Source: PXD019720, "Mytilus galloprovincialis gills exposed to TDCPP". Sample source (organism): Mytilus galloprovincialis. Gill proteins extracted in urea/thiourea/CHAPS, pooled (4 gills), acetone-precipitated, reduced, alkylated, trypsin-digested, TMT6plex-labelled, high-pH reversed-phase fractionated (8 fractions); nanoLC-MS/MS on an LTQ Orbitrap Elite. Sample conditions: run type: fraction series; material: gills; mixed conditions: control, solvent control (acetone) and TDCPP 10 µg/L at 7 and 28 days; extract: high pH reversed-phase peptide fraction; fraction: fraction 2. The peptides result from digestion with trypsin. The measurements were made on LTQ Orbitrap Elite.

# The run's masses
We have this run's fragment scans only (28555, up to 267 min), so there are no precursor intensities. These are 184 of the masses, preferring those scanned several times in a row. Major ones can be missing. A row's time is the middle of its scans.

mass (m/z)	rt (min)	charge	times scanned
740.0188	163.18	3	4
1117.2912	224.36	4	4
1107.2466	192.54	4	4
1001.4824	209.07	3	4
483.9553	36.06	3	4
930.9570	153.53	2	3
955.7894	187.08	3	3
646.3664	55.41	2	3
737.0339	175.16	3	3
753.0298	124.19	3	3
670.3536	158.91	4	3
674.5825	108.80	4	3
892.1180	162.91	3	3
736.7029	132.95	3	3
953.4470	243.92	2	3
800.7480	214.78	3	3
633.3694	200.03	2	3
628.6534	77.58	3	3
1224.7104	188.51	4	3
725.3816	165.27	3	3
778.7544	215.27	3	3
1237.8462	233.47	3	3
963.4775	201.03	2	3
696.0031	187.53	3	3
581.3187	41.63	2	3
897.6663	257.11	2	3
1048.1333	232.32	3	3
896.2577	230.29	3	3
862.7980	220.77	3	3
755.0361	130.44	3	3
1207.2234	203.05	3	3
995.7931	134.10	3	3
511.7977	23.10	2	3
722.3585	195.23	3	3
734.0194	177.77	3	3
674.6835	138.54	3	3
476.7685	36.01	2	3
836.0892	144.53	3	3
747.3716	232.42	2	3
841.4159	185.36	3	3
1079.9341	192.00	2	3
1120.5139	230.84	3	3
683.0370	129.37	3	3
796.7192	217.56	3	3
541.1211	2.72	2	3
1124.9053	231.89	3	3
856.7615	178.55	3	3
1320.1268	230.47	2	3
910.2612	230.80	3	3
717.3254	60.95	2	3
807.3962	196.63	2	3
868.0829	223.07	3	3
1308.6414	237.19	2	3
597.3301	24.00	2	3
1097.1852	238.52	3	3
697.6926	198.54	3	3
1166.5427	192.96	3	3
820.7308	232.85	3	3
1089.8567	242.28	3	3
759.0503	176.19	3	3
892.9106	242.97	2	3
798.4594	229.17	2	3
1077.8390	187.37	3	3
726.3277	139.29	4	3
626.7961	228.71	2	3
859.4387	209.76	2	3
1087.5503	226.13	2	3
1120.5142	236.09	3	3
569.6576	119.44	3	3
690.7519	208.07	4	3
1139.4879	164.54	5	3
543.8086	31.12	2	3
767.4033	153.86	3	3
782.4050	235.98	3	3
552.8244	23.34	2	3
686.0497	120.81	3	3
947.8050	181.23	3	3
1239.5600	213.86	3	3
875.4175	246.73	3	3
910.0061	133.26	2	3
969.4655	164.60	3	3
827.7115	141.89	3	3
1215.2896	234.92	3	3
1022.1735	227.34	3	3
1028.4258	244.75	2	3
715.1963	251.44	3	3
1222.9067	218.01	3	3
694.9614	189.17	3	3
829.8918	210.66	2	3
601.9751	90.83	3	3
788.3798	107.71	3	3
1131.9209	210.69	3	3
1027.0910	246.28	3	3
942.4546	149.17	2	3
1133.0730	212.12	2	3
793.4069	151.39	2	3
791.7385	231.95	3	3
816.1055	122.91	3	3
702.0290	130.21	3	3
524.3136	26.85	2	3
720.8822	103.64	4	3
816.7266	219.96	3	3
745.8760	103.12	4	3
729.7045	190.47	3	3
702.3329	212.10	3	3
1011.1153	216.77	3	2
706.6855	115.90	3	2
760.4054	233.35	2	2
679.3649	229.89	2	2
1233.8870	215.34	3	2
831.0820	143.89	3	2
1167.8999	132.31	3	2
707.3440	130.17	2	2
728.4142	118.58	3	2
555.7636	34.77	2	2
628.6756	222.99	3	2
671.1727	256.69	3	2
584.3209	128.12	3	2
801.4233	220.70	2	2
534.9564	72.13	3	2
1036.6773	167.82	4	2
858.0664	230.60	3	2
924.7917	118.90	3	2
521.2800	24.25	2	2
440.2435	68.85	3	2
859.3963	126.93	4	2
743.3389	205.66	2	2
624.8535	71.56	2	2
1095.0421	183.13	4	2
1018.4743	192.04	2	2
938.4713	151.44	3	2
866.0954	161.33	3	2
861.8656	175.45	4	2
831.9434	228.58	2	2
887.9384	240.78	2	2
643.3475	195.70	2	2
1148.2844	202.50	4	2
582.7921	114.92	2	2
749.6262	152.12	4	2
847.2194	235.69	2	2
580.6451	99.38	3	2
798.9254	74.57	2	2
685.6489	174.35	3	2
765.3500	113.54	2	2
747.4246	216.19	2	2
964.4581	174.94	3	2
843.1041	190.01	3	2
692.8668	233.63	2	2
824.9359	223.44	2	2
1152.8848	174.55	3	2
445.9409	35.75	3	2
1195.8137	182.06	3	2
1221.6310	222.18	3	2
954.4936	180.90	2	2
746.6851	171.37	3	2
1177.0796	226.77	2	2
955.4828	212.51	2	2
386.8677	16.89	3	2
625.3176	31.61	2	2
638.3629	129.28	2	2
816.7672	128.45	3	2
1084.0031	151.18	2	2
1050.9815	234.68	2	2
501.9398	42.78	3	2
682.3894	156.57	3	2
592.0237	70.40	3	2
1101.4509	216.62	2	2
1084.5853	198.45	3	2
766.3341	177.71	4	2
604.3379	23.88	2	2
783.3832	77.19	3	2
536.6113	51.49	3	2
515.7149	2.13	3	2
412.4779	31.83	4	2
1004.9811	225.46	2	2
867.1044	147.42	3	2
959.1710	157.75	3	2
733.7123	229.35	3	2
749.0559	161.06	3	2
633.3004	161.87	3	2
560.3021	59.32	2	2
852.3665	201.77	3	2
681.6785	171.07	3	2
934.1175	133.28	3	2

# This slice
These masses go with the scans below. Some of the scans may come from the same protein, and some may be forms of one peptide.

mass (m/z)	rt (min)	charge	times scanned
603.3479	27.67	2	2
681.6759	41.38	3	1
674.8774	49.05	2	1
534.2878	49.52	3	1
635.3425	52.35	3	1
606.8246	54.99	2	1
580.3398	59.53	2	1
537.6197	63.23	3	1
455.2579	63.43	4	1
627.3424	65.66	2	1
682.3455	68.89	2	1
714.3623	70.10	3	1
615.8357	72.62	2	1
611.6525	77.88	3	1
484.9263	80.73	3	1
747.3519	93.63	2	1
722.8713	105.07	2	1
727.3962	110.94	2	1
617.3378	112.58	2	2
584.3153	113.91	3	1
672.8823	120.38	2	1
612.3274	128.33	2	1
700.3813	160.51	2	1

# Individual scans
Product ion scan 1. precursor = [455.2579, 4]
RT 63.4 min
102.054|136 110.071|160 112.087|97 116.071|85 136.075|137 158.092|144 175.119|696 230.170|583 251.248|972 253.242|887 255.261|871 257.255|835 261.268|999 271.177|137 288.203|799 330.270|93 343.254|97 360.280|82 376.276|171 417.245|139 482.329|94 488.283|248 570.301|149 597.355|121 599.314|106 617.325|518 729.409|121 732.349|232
Best candidate: [+229.1629]-LRDDK[+229.1629]DEAEIR - firm
Protein: Ras and EF-hand domain-containing protein (MGAL_10B015505, A0A8B6FI90)
Annotation:
* 102.05 = Imm-E
* 112.09 = Imm-R-NH3
* 158.09 = y1-NH3
* 175.12 = y1
* 230.17 = intact tag
* 271.18 = y2-NH3
* 288.20 = y2
* 343.25 = b1
* 417.25 = y3
* 482.33 = b2-NH3
* 488.28 = y4
* 597.36 = b3-NH3
* 599.31 = y5-H2O
* 617.33 = y5
* 729.41 = b4
* 732.35 = y6

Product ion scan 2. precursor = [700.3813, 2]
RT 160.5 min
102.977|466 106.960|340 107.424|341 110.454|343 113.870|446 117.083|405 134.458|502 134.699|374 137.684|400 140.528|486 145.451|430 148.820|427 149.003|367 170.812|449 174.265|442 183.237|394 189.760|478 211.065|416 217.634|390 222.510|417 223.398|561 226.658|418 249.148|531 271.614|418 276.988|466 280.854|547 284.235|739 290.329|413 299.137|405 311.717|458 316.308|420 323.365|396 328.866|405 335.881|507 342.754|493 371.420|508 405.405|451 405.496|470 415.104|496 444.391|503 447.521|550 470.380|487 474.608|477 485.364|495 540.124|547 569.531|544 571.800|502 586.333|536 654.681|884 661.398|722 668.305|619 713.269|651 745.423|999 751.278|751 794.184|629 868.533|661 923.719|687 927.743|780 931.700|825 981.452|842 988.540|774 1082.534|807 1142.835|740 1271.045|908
Best candidate: [+42.0106]-AANLSGVLIENTR - good
Protein: SUMO-activating enzyme subunit (MGAL_10B038959, A0A8B6ET84)
Annotation:
* 299.14 = b3
* 745.42 = y6
* 988.54 = y9

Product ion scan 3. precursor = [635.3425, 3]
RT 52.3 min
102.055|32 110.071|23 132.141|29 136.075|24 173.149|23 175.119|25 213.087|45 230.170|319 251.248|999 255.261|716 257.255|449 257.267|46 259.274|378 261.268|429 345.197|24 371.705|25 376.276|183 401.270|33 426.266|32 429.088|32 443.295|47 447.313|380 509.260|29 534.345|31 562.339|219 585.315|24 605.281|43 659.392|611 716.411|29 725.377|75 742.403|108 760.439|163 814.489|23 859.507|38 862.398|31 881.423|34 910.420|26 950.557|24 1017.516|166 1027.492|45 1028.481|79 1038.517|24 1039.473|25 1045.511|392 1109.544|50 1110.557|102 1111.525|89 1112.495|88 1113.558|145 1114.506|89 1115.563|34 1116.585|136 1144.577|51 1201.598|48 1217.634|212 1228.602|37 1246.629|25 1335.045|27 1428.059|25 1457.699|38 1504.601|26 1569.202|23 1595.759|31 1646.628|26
Best candidate: [+229.1629]-GRPSDSSEVTPDAK[+229.1629] - firm
Protein: Regulator of chromosome condensation (MGAL_10B016071, A0A8B6D7C8)
Annotation:
* 102.06 = Imm-E
* 230.17 = intact tag
* 371.71 = b5²⁺
* 376.28 = y1
* 426.27 = b2-NH3
* 443.30 = b2
* 447.31 = y2
* 562.34 = y3
* 659.39 = y4
* 725.38 = b5-NH3
* 742.40 = b5
* 760.44 = y5
* 859.51 = y6
* 1017.52 = a8
* 1027.49 = b8-H2O
* 1028.48 = b8-NH3
* 1045.51 = b8
* 1116.59 = a9
* 1144.58 = b9
* 1228.60 = b10-NH3
* 1457.70 = b12

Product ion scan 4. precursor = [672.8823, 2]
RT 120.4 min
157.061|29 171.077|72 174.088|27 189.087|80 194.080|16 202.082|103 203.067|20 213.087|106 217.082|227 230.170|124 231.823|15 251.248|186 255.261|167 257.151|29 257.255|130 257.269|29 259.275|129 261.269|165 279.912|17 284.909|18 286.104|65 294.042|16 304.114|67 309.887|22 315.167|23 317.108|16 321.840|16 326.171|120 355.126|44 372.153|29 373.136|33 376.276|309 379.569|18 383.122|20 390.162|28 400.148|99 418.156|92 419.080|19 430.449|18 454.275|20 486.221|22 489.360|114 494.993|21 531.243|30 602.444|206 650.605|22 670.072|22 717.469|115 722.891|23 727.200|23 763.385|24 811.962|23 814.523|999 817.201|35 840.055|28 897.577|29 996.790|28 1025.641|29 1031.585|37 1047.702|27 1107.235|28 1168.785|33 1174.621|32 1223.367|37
Best candidate: TDSNIPDLIK[+229.1629] - firm
Protein: LTD domain-containing protein (MGAL_10B025541, A0A8B6BUK4)
Annotation:
* 174.09 = internal SN-CO
* 189.09 = a2
* 202.08 = internal SN
* 203.07 = internal DS
* 213.09 = internal PD
* 217.08 = b2
* 230.17 = intact tag
* 286.10 = b3-H2O
* 304.11 = b3
* 315.17 = internal SNI
* 317.11 = internal DSN
* 326.17 = internal IPD
* 376.28 = y1
* 390.16 = a4
* 400.15 = b4-H2O
* 418.16 = b4
* 489.36 = y2
* 531.24 = b5
* 602.44 = y3
* 717.47 = y4
* 814.52 = y5

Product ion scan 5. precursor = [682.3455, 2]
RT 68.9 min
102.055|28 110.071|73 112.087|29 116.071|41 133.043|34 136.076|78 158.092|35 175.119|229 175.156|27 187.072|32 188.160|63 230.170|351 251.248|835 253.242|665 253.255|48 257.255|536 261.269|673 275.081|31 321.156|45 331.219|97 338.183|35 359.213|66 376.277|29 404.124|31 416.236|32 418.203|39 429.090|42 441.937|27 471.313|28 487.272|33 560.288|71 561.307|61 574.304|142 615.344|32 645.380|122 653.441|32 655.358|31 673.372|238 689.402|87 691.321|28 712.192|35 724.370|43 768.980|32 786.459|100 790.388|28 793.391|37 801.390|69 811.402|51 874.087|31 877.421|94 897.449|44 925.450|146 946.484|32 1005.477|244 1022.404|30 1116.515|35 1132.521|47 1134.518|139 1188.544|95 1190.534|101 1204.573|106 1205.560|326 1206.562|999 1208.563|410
Best candidate: [+229.1629]-EGASVLC[+57.0215]GGER - firm
Protein: Aldehyde dehydrogenase family 9 member A1 (MGAL_10B043331, A0A8B6HMG6)
Annotation:
* 102.06 = Imm-E
* 112.09 = Imm-R-NH3
* 133.04 = Imm-C(cam)
* 158.09 = y1-NH3
* 175.12 = y1
* 230.17 = intact tag
* 331.22 = a1
* 359.21 = b1
* 416.24 = b2
* 418.20 = y4
* 487.27 = b3
* 574.30 = b4
* 645.38 = a5
* 655.36 = b5-H2O
* 673.37 = b5
* 691.32 = y6
* 786.46 = b6
* 790.39 = y7
* 877.42 = y8
* 946.48 = b7
* 1005.48 = y10

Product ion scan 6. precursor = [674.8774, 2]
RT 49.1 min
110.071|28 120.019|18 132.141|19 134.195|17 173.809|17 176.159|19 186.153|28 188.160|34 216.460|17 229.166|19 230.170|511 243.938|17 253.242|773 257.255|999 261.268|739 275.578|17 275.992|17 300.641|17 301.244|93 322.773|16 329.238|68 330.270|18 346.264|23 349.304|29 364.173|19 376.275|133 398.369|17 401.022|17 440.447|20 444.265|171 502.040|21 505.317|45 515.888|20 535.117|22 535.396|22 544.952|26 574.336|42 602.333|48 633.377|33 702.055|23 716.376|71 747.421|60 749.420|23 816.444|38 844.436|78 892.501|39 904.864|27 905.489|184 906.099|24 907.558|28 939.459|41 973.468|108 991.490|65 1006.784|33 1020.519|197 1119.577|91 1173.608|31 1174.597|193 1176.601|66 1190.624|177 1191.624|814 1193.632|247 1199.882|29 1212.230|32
Best candidate: [+229.1629]-VDGTNQEK[+229.1629] - firm
Protein: Uncharacterized protein (MGAL_10B064782, A0A8B6HDP9)
Annotation:
* 230.17 = intact tag
* 301.24 = a1
* 329.24 = b1
* 376.28 = y1
* 444.27 = b2
* 505.32 = y2
* 574.34 = a4
* 602.33 = b4
* 633.38 = y3
* 716.38 = b5
* 747.42 = y4
* 816.44 = a6
* 844.44 = b6
* 905.49 = y6
* 973.47 = b7
* 1020.52 = y7

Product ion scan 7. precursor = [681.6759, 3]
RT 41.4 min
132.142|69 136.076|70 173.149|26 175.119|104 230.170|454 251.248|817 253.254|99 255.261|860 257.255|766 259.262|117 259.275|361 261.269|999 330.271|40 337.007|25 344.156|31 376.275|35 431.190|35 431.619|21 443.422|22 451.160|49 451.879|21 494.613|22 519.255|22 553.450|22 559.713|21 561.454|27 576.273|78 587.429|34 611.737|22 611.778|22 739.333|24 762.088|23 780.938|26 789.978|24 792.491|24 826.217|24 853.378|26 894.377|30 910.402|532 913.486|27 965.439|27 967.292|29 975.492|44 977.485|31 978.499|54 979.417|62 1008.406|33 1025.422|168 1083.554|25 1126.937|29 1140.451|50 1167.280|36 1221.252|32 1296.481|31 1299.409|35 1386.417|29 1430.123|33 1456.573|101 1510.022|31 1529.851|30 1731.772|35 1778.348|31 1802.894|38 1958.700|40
Best candidate: [+229.1629]-K[+229.1629]TQSDN[+0.9840]GNYGASGER - firm
Protein: DUF5580 domain-containing protein (MGAL_10B053419, A0A8B6D7Z3)
Annotation:
* 136.08 = Imm-Y
* 175.12 = y1
* 230.17 = intact tag
* 344.16 = y3-NH3
* 431.19 = y4-NH3
* 519.26 = y5
* 576.27 = y6
* 587.43 = b1
* 739.33 = y7
* 853.38 = y8
* 910.40 = y9
* 1008.41 = y10-NH3
* 1025.42 = y10
* 1140.45 = y11
* 1456.57 = y14

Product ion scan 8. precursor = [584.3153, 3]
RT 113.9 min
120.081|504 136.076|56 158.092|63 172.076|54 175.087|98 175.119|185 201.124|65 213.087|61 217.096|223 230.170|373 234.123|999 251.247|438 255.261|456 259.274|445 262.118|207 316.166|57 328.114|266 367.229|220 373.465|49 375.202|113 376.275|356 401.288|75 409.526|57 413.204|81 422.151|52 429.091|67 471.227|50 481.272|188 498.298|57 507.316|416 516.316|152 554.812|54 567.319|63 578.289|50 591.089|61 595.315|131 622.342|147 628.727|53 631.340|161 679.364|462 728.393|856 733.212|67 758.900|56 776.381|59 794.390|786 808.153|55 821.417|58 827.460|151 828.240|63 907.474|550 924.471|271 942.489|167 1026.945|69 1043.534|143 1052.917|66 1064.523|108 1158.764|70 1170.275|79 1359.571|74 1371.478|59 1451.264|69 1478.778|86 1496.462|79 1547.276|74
Best candidate: [+229.1629]-HNNLTDVPDDILR - firm
Protein: Protein scribble (MGAL_10B017884, A0A8B6BT87)
Annotation:
* 158.09 = y1-NH3
* 175.12 = y1
* 230.17 = intact tag
* 328.11 = internal PDD
* 367.23 = b1
* 401.29 = y3
* 413.20 = internal TDVP
* 481.27 = b2
* 498.30 = y4-H2O
* 516.32 = y4
* 567.32 = a3
* 578.29 = b3-NH3
* 595.32 = b3
* 631.34 = y5
* 728.39 = y6
* 827.46 = y7
* 924.47 = b6
* 942.49 = y8
* 1043.53 = y9

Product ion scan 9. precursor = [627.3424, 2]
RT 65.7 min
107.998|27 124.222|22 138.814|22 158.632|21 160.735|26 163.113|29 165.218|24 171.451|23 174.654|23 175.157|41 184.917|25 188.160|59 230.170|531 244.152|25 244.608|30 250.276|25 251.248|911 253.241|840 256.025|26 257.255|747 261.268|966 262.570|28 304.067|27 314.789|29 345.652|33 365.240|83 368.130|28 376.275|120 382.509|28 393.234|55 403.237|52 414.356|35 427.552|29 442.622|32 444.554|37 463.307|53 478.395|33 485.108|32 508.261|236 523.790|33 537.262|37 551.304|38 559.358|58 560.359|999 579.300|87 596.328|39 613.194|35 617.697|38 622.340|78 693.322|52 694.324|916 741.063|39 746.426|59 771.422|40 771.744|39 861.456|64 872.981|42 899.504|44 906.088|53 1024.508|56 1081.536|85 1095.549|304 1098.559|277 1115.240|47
Best candidate: [+229.1629]-YDADPSK[+229.1629] - firm
Protein: Actin-related protein 3 (MGAL_10B075823, A0A8B6HDJ4)
Annotation:
* 230.17 = intact tag
* 365.24 = a1
* 376.28 = y1
* 393.23 = b1
* 463.31 = y2
* 508.26 = b2
* 551.30 = a3
* 560.36 = y3
* 579.30 = b3
* 694.32 = b4
* 746.43 = y5
* 861.46 = y6

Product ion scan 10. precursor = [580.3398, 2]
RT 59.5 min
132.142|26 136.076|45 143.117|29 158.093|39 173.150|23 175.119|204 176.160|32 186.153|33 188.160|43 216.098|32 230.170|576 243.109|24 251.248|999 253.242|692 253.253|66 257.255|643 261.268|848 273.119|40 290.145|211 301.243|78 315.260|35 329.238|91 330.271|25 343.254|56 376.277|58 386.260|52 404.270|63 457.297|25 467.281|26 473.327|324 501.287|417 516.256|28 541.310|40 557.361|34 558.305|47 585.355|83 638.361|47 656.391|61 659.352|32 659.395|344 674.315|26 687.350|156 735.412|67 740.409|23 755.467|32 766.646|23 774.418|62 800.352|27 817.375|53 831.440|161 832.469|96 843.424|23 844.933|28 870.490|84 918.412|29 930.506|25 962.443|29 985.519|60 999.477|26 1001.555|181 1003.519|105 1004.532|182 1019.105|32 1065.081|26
Best candidate: [+229.1629]-VGN[+0.9840]GEPK[+229.1629] - firm
Protein: Calcium-transporting ATPase (MGAL_10B079547, A0A8B6CYD5)
Annotation:
* 230.17 = intact tag
* 301.24 = a1
* 329.24 = b1
* 376.28 = y1
* 386.26 = b2
* 473.33 = y2
* 501.29 = b3
* 558.31 = b4
* 659.35 = a5
* 659.40 = y4
* 687.35 = b5
* 774.42 = y5
* 831.44 = y6

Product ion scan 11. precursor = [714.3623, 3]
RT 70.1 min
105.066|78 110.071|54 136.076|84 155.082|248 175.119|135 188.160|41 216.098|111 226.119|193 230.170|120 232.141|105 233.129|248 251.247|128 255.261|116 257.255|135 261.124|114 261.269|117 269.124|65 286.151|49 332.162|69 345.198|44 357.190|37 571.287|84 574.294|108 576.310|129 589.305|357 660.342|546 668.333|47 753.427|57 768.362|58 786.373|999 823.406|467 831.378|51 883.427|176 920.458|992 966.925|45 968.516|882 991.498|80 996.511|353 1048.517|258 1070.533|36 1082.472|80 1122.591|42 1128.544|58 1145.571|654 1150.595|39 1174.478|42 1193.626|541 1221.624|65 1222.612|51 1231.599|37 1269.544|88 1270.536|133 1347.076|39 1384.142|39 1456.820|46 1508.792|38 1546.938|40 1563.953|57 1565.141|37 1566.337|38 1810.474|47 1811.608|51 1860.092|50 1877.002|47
Best candidate: SQTTRPDPIPGAPYAGASAQR - firm
Protein: LTD domain-containing protein (MGAL_10B025541, A0A8B6BUK4)
Annotation:
* 136.08 = Imm-Y
* 155.08 = internal PG
* 175.12 = y1
* 216.10 = b2
* 226.12 = internal PGA
* 233.13 = internal PY-CO
* 261.12 = internal PY
* 286.15 = y2-NH3
* 332.16 = internal APY
* 357.19 = y3-NH3
* 574.29 = b5
* 589.31 = y6
* 660.34 = y7
* 768.36 = b7-H2O
* 786.37 = b7
* 823.41 = y8
* 883.43 = b8
* 920.46 = y9
* 968.52 = a9
* 991.50 = y10
* 996.51 = b9
* 1048.52 = y11
* 1122.59 = a11
* 1128.54 = y12-NH3
* 1145.57 = y12
* 1150.60 = b11
* 1193.63 = a12
* 1221.62 = b12

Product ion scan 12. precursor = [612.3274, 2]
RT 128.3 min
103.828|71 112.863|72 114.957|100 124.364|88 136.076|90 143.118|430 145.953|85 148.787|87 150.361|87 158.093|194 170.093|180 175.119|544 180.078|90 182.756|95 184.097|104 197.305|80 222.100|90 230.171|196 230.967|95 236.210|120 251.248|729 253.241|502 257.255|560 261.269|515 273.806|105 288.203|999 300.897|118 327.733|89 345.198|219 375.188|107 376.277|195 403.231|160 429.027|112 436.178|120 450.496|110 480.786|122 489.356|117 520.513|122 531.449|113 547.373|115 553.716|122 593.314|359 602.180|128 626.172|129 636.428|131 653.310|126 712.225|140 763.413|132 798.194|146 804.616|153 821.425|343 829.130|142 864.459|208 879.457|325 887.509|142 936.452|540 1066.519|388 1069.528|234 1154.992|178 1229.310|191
Best candidate: [+229.1629]-DFTIDDIR - tentative
Protein: Uncharacterized protein (MGAL_10B002570, A0A8B6DGF4), if the peptide is right
Annotation:
* 158.09 = y1-NH3
* 175.12 = y1
* 230.17 = intact tag
* 288.20 = y2
* 345.20 = b1
* 403.23 = y3
* 593.31 = b3
* 821.43 = b5
* 879.46 = y7
* 936.45 = b6

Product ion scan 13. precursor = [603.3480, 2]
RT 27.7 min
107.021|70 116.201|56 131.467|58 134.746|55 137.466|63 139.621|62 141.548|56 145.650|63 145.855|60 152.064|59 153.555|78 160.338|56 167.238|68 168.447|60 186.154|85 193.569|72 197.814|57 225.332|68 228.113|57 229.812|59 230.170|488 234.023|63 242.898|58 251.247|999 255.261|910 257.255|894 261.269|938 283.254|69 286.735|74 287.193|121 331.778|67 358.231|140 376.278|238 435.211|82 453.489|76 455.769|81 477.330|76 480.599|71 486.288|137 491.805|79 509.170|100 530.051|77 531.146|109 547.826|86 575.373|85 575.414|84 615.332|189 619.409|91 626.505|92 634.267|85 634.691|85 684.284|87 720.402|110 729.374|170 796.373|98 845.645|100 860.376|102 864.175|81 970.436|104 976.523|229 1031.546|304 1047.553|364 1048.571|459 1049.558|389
Best candidate: [+229.1629]-GAQENTK[+229.1629] - good
Protein: Leucine zipper and CTNNBIP1 domain-containing protein (MGAL_10B019113, A0A8B6BQY0)
Annotation:
* 230.17 = intact tag
* 287.19 = b1
* 358.23 = b2
* 376.28 = y1
* 477.33 = y2
* 486.29 = b3
* 615.33 = b4
* 729.37 = b5

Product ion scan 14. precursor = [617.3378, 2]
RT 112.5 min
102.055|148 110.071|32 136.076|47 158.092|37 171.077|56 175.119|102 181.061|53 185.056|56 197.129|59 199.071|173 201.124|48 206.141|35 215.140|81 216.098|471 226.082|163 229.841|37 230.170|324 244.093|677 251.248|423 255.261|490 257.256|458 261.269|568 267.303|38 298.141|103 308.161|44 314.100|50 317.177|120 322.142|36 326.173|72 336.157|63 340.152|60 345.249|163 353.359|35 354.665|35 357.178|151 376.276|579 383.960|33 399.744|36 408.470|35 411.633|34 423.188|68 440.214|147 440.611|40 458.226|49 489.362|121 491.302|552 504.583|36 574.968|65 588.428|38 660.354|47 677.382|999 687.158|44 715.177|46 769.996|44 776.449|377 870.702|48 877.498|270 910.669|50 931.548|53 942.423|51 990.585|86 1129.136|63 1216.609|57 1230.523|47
Best candidate: NELTVWDK[+229.1629] - firm
Protein: Glutathione S-transferase (MGAL_10B042875, A0A8B6BF20)
Annotation:
* 102.06 = Imm-E
* 197.13 = internal LT-H2O
* 201.12 = internal TV
* 215.14 = internal LT
* 216.10 = a2
* 226.08 = b2-H2O
* 230.17 = intact tag
* 244.09 = b2
* 340.15 = b3-NH3
* 357.18 = b3
* 376.28 = y1
* 440.21 = b4-H2O
* 458.23 = b4
* 491.30 = y2
* 660.35 = y3-NH3
* 677.38 = y3
* 776.45 = y4
* 877.50 = y5
* 990.59 = y6

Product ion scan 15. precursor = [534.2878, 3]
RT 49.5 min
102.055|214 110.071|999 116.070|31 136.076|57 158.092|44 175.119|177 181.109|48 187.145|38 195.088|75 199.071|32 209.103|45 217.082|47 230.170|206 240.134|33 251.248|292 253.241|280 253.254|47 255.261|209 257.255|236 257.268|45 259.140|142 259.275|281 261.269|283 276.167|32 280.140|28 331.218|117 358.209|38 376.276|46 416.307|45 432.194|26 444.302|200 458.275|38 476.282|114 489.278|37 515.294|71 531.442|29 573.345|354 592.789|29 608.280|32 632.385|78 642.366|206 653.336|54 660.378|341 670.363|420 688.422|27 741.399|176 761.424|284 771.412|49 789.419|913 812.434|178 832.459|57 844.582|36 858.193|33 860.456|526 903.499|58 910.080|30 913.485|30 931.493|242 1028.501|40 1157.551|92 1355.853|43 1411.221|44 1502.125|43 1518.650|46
Best candidate: [+229.1629]-TIESEAAHGTVTR - firm
Protein: Isocitrate dehydrogenase [NADP] (I1VYX4)
Annotation:
* 102.06 = Imm-E
* 110.07 = Imm-H
* 158.09 = y1-NH3
* 175.12 = y1
* 181.11 = internal AH-CO
* 195.09 = internal HG
* 199.07 = internal ES-H2O
* 209.10 = internal AH
* 217.08 = internal ES
* 230.17 = intact tag
* 259.14 = y2-NH3
* 276.17 = y2
* 280.14 = internal AAH
* 331.22 = b1
* 358.21 = y3-NH3
* 416.31 = a2
* 444.30 = b2
* 458.28 = y4-H2O
* 476.28 = y4
* 515.29 = y5-H2O
* 573.35 = b3
* 632.39 = a4
* 642.37 = b4-H2O
* 653.34 = y6-NH3
* 660.38 = b4
* 670.36 = y6
* 741.40 = y7
* 761.42 = a5
* 771.41 = b5-H2O
* 789.42 = b5
* 812.43 = y8
* 832.46 = a6
* 860.46 = b6
* 903.50 = a7
* 913.49 = b7-H2O
* 931.49 = b7
* 1157.55 = y11

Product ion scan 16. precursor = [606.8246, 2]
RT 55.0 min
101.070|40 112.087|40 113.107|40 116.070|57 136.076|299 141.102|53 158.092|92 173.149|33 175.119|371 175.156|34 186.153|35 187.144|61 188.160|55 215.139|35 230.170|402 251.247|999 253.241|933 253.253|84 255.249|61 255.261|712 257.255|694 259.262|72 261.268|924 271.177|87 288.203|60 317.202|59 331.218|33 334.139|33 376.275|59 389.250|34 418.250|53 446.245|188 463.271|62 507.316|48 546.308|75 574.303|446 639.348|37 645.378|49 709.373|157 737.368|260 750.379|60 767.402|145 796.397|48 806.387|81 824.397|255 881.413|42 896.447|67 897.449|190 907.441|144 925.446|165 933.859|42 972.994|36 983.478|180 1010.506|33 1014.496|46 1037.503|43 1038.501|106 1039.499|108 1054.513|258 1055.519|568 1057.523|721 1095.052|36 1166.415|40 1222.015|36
Best candidate: [+229.1629]-SEQYSTLR - firm
Protein: Uncharacterized protein (MGAL_10B047110, A0A8B6GI71)
Annotation:
* 101.07 = Imm-Q
* 112.09 = Imm-R-NH3
* 136.08 = Imm-Y
* 158.09 = y1-NH3
* 175.12 = y1
* 230.17 = intact tag
* 271.18 = y2-NH3
* 288.20 = y2
* 317.20 = b1
* 389.25 = y3
* 418.25 = a2
* 446.25 = b2
* 546.31 = a3
* 574.30 = b3
* 639.35 = y5
* 709.37 = a4
* 737.37 = b4
* 750.38 = y6-NH3
* 767.40 = y6
* 806.39 = b5-H2O
* 824.40 = b5
* 896.45 = y7
* 897.45 = a6
* 907.44 = b6-H2O
* 925.45 = b6

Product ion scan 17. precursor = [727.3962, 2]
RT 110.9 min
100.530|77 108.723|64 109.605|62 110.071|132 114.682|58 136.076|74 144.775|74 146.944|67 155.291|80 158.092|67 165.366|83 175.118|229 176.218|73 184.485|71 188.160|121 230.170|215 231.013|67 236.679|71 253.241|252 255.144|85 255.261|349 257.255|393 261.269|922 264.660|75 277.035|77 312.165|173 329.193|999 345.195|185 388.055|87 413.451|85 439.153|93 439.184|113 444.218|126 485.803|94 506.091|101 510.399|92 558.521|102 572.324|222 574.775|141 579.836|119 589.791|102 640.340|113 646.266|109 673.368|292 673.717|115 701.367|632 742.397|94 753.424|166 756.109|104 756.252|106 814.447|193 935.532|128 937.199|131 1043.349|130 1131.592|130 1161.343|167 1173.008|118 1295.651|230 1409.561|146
Best candidate: [+229.1629]-DLNEIPVN[+0.9840]GPR - firm
Protein: Uncharacterized protein (MGAL_10B064201, A0A8B6GK39)
Annotation:
* 158.09 = y1-NH3
* 175.12 = y1
* 230.17 = intact tag
* 255.14 = y2-NH3
* 312.17 = y3-NH3
* 329.19 = y3
* 345.20 = b1
* 444.22 = y4
* 572.32 = b3
* 640.34 = y6
* 673.37 = a4
* 701.37 = b4
* 753.42 = y7
* 814.45 = b5

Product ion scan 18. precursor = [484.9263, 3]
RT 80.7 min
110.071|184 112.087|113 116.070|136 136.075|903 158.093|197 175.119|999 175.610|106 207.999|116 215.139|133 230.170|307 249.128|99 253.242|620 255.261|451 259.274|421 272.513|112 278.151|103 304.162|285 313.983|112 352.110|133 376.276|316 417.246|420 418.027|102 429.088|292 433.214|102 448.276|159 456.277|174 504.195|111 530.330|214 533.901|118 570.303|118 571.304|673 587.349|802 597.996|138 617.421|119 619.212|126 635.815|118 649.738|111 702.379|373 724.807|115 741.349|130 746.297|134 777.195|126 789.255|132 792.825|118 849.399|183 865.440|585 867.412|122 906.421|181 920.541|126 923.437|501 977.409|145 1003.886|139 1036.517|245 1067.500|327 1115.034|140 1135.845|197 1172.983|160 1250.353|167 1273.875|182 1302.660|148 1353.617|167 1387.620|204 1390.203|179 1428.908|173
Best candidate: [+229.1629]-RSDYDGLLER - firm
Protein: NAD+ kinase (MGAL_10B080887, A0A8B6BHM8)
Annotation:
* 112.09 = Imm-R-NH3
* 136.08 = Imm-Y
* 158.09 = y1-NH3
* 175.12 = y1
* 230.17 = intact tag
* 304.16 = y2
* 417.25 = y3
* 456.28 = b2-NH3
* 530.33 = y4
* 571.30 = b3-NH3
* 587.35 = y5
* 702.38 = y6
* 849.40 = b5-NH3
* 865.44 = y7
* 906.42 = b6-NH3
* 923.44 = b6
* 1036.52 = b7
* 1067.50 = y9

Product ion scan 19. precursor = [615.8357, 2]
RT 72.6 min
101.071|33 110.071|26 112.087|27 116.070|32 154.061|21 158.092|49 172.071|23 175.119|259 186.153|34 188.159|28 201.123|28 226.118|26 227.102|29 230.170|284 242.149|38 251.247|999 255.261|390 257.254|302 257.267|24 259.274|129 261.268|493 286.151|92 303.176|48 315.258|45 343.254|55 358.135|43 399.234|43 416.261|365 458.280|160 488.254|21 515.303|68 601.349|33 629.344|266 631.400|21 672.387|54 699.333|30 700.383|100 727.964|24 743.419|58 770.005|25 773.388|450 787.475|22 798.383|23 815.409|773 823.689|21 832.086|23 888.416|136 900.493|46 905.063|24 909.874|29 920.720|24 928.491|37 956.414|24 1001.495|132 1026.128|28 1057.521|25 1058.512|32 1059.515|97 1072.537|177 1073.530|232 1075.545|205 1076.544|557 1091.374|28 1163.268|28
Best candidate: [+229.1629]-LDGNADLQR - firm
Protein: Isocitrate dehydrogenase [NADP] (I1VYX4)
Annotation:
* 101.07 = Imm-Q
* 112.09 = Imm-R-NH3
* 158.09 = y1-NH3
* 175.12 = y1
* 230.17 = intact tag
* 286.15 = y2-NH3
* 303.18 = y2
* 315.26 = a1
* 343.25 = b1
* 358.14 = internal DGNA
* 399.23 = y3-NH3
* 416.26 = y3
* 458.28 = b2
* 515.30 = b3
* 601.35 = a4
* 629.34 = b4
* 672.39 = a5
* 700.38 = b5
* 773.39 = y7
* 798.38 = b6-NH3
* 815.41 = b6
* 888.42 = y8
* 900.49 = a7
* 928.49 = b7

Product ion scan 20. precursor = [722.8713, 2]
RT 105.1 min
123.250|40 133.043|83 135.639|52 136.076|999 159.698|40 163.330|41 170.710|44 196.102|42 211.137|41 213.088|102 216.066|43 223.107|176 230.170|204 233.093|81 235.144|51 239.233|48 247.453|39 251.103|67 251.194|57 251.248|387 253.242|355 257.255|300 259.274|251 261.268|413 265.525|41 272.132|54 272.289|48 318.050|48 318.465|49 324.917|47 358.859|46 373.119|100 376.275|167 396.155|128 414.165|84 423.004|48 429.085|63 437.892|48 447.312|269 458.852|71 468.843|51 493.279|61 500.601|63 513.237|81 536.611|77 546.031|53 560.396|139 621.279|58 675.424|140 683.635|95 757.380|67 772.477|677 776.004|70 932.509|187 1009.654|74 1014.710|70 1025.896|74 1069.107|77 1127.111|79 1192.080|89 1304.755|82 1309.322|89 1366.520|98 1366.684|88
Best candidate: YSYVC[+57.0215]PDIAK[+229.1629] - firm
Protein: Actin-related protein 3 (MGAL_10B075823, A0A8B6HDJ4)
Annotation:
* 133.04 = Imm-C(cam)
* 136.08 = Imm-Y
* 213.09 = internal PD
* 223.11 = a2
* 230.17 = intact tag
* 233.09 = b2-H2O
* 251.10 = b2
* 373.12 = internal C[+57.0215]PD
* 376.28 = y1
* 396.16 = b3-H2O
* 414.17 = b3
* 447.31 = y2
* 513.24 = b4
* 560.40 = y3
* 675.42 = y4
* 772.48 = y5
* 932.51 = y6

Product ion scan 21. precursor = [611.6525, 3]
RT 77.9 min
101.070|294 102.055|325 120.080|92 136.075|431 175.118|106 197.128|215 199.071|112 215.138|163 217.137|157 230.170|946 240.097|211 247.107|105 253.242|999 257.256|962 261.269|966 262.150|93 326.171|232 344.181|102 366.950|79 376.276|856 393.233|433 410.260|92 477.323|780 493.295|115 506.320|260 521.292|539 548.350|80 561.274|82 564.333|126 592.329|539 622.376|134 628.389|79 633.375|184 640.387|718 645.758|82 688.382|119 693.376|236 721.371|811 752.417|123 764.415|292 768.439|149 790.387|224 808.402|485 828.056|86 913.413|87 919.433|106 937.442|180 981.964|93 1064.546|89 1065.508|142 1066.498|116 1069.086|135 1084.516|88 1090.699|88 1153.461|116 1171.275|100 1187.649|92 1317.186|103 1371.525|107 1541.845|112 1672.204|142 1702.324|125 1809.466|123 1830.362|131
Best candidate: [+229.1629]-YQAESEQQYTK[+229.1629] - firm
Protein: LTD domain-containing protein (MGAL_10B025541, A0A8B6BUK4)
Annotation:
* 101.07 = Imm-Q
* 102.06 = Imm-E
* 136.08 = Imm-Y
* 230.17 = intact tag
* 376.28 = y1
* 393.23 = b1
* 477.32 = y2
* 493.30 = a2
* 521.29 = b2
* 564.33 = a3
* 592.33 = b3
* 622.38 = y3-H2O
* 640.39 = y3
* 693.38 = a4
* 721.37 = b4
* 768.44 = y4
* 790.39 = b5-H2O
* 808.40 = b5
* 919.43 = b6-H2O
* 937.44 = b6
* 1065.51 = b7

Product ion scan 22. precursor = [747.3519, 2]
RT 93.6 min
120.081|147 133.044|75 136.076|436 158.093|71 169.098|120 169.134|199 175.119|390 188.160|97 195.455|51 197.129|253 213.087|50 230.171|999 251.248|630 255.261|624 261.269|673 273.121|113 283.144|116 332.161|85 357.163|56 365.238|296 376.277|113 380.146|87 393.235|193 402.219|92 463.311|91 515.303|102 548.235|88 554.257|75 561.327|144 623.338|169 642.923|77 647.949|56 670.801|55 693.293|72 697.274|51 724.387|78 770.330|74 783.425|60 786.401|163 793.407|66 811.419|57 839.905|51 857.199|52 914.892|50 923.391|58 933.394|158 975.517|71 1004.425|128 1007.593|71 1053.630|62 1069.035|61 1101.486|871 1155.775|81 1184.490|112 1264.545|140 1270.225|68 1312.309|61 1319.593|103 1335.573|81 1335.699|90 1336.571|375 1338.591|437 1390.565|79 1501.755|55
Best candidate: [+229.1629]-YPAYSEYTDR - good
Protein: Uncharacterized protein (MGAL_10B091031, A0A8B6BW23)
Annotation:
* 136.08 = Imm-Y
* 158.09 = y1-NH3
* 175.12 = y1
* 230.17 = intact tag
* 273.12 = y2-NH3
* 332.16 = internal PAY
* 365.24 = a1
* 380.15 = internal YSE
* 393.24 = b1
* 548.24 = internal PAYSE
* 554.26 = y4
* 561.33 = b3
* 724.39 = b4
* 770.33 = y6
* 783.43 = a5
* 793.41 = b5-H2O
* 811.42 = b5
* 933.39 = y7
* 1004.43 = y8
* 1101.49 = y9
* 1319.59 = b9

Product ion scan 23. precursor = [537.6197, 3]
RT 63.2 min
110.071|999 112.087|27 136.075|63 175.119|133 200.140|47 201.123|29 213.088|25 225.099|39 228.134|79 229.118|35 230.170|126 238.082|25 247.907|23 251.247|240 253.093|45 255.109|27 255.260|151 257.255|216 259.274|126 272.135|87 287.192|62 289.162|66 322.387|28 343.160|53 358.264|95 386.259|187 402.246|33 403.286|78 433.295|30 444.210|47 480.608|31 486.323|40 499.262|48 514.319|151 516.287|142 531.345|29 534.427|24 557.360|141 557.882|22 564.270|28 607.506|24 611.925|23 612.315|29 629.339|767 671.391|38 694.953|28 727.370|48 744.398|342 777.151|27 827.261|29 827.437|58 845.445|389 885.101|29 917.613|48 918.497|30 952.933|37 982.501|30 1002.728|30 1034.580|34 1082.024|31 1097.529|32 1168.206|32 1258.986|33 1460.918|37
Best candidate: [+229.1629]-GVQDHTDLNINR - firm
Protein: P/Homo B domain-containing protein (MGAL_10B091026, A0A8B6F6W8)
Annotation:
* 110.07 = Imm-H
* 112.09 = Imm-R-NH3
* 175.12 = y1
* 200.14 = internal VQ-CO
* 201.12 = internal DL-CO
* 225.10 = internal DH-CO
* 228.13 = internal VQ
* 229.12 = internal DL
* 230.17 = intact tag
* 253.09 = internal DH
* 272.14 = y2-NH3
* 287.19 = b1
* 289.16 = y2
* 343.16 = internal VQD
* 358.26 = a2
* 386.26 = b2
* 402.25 = y3
* 444.21 = internal TDLN
* 486.32 = a3
* 499.26 = y4-NH3
* 514.32 = b3
* 516.29 = y4
* 612.32 = b4-NH3
* 629.34 = b4
* 727.37 = y6-NH3
* 744.40 = y6
* 827.44 = y7-H2O
* 845.45 = y7
* 982.50 = y8
* 1097.53 = y9

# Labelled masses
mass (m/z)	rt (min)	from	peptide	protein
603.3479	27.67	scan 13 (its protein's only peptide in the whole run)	[+229.1629]-GAQENTK[+229.1629]	Leucine zipper and CTNNBIP1 domain-containing protein (A0A8B6BQY0) (rests on one peptide)
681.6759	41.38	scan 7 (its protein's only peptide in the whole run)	[+229.1629]-K[+229.1629]TQSDN[+0.9840]GNYGASGER	DUF5580 domain-containing protein (A0A8B6D7Z3) (rests on one peptide)
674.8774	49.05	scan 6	[+229.1629]-VDGTNQEK[+229.1629]	Uncharacterized protein (A0A8B6HDP9)
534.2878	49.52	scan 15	[+229.1629]-TIESEAAHGTVTR	Isocitrate dehydrogenase [NADP] (I1VYX4)
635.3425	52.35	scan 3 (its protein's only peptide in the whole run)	[+229.1629]-GRPSDSSEVTPDAK[+229.1629]	Regulator of chromosome condensation (A0A8B6D7C8) (rests on one peptide)
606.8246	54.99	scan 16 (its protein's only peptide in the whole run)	[+229.1629]-SEQYSTLR	Uncharacterized protein (A0A8B6GI71) (rests on one peptide)
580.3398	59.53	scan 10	[+229.1629]-VGN[+0.9840]GEPK[+229.1629]	Calcium-transporting ATPase (A0A8B6CYD5)
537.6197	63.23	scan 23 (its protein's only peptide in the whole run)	[+229.1629]-GVQDHTDLNINR	P/Homo B domain-containing protein (A0A8B6F6W8) (rests on one peptide)
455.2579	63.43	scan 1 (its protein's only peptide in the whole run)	[+229.1629]-LRDDK[+229.1629]DEAEIR	Ras and EF-hand domain-containing protein (A0A8B6FI90) (rests on one peptide)
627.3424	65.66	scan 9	[+229.1629]-YDADPSK[+229.1629]	Actin-related protein 3 (A0A8B6HDJ4)
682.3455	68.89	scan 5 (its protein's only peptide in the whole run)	[+229.1629]-EGASVLC[+57.0215]GGER	Aldehyde dehydrogenase family 9 member A1 (A0A8B6HMG6) (rests on one peptide)
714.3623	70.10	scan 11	SQTTRPDPIPGAPYAGASAQR	LTD domain-containing protein (A0A8B6BUK4)
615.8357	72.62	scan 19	[+229.1629]-LDGNADLQR	Isocitrate dehydrogenase [NADP] (I1VYX4)
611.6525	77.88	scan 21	[+229.1629]-YQAESEQQYTK[+229.1629]	LTD domain-containing protein (A0A8B6BUK4)
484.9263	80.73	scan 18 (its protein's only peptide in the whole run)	[+229.1629]-RSDYDGLLER	NAD+ kinase (A0A8B6BHM8) (rests on one peptide)
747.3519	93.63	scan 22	[+229.1629]-YPAYSEYTDR	Uncharacterized protein (A0A8B6BW23)
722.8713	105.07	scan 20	YSYVC[+57.0215]PDIAK[+229.1629]	Actin-related protein 3 (A0A8B6HDJ4)
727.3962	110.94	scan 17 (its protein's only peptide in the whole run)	[+229.1629]-DLNEIPVN[+0.9840]GPR	Uncharacterized protein (A0A8B6GK39) (rests on one peptide)
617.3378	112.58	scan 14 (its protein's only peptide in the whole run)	NELTVWDK[+229.1629]	Glutathione S-transferase (A0A8B6BF20) (rests on one peptide)
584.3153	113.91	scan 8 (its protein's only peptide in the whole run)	[+229.1629]-HNNLTDVPDDILR	Protein scribble (A0A8B6BT87) (rests on one peptide)
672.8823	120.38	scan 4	TDSNIPDLIK[+229.1629]	LTD domain-containing protein (A0A8B6BUK4)
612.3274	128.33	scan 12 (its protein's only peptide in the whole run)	[+229.1629]-DFTIDDIR (uncertain)	Uncharacterized protein (A0A8B6DGF4), if the peptide is right (rests on one peptide)
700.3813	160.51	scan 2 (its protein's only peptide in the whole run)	[+42.0106]-AANLSGVLIENTR	SUMO-activating enzyme subunit (A0A8B6ET84) (rests on one peptide)

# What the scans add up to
- Scans 4, 11 and 21: 3 peptides of LTD domain-containing protein (MGAL_10B025541, A0A8B6BUK4). These scans cover residues 446-455, 468-478 and 1012-1032 of its 1108 residues.
- Scans 9 and 20: 2 peptides of Actin-related protein 3 (MGAL_10B075823, A0A8B6HDJ4). These scans cover residues 238-247 and 252-258 of its 425 residues.
- Scans 15 and 19: 2 peptides of Isocitrate dehydrogenase [NADP] (I1VYX4). These scans cover residues 339-351 and 383-391 of its 448 residues.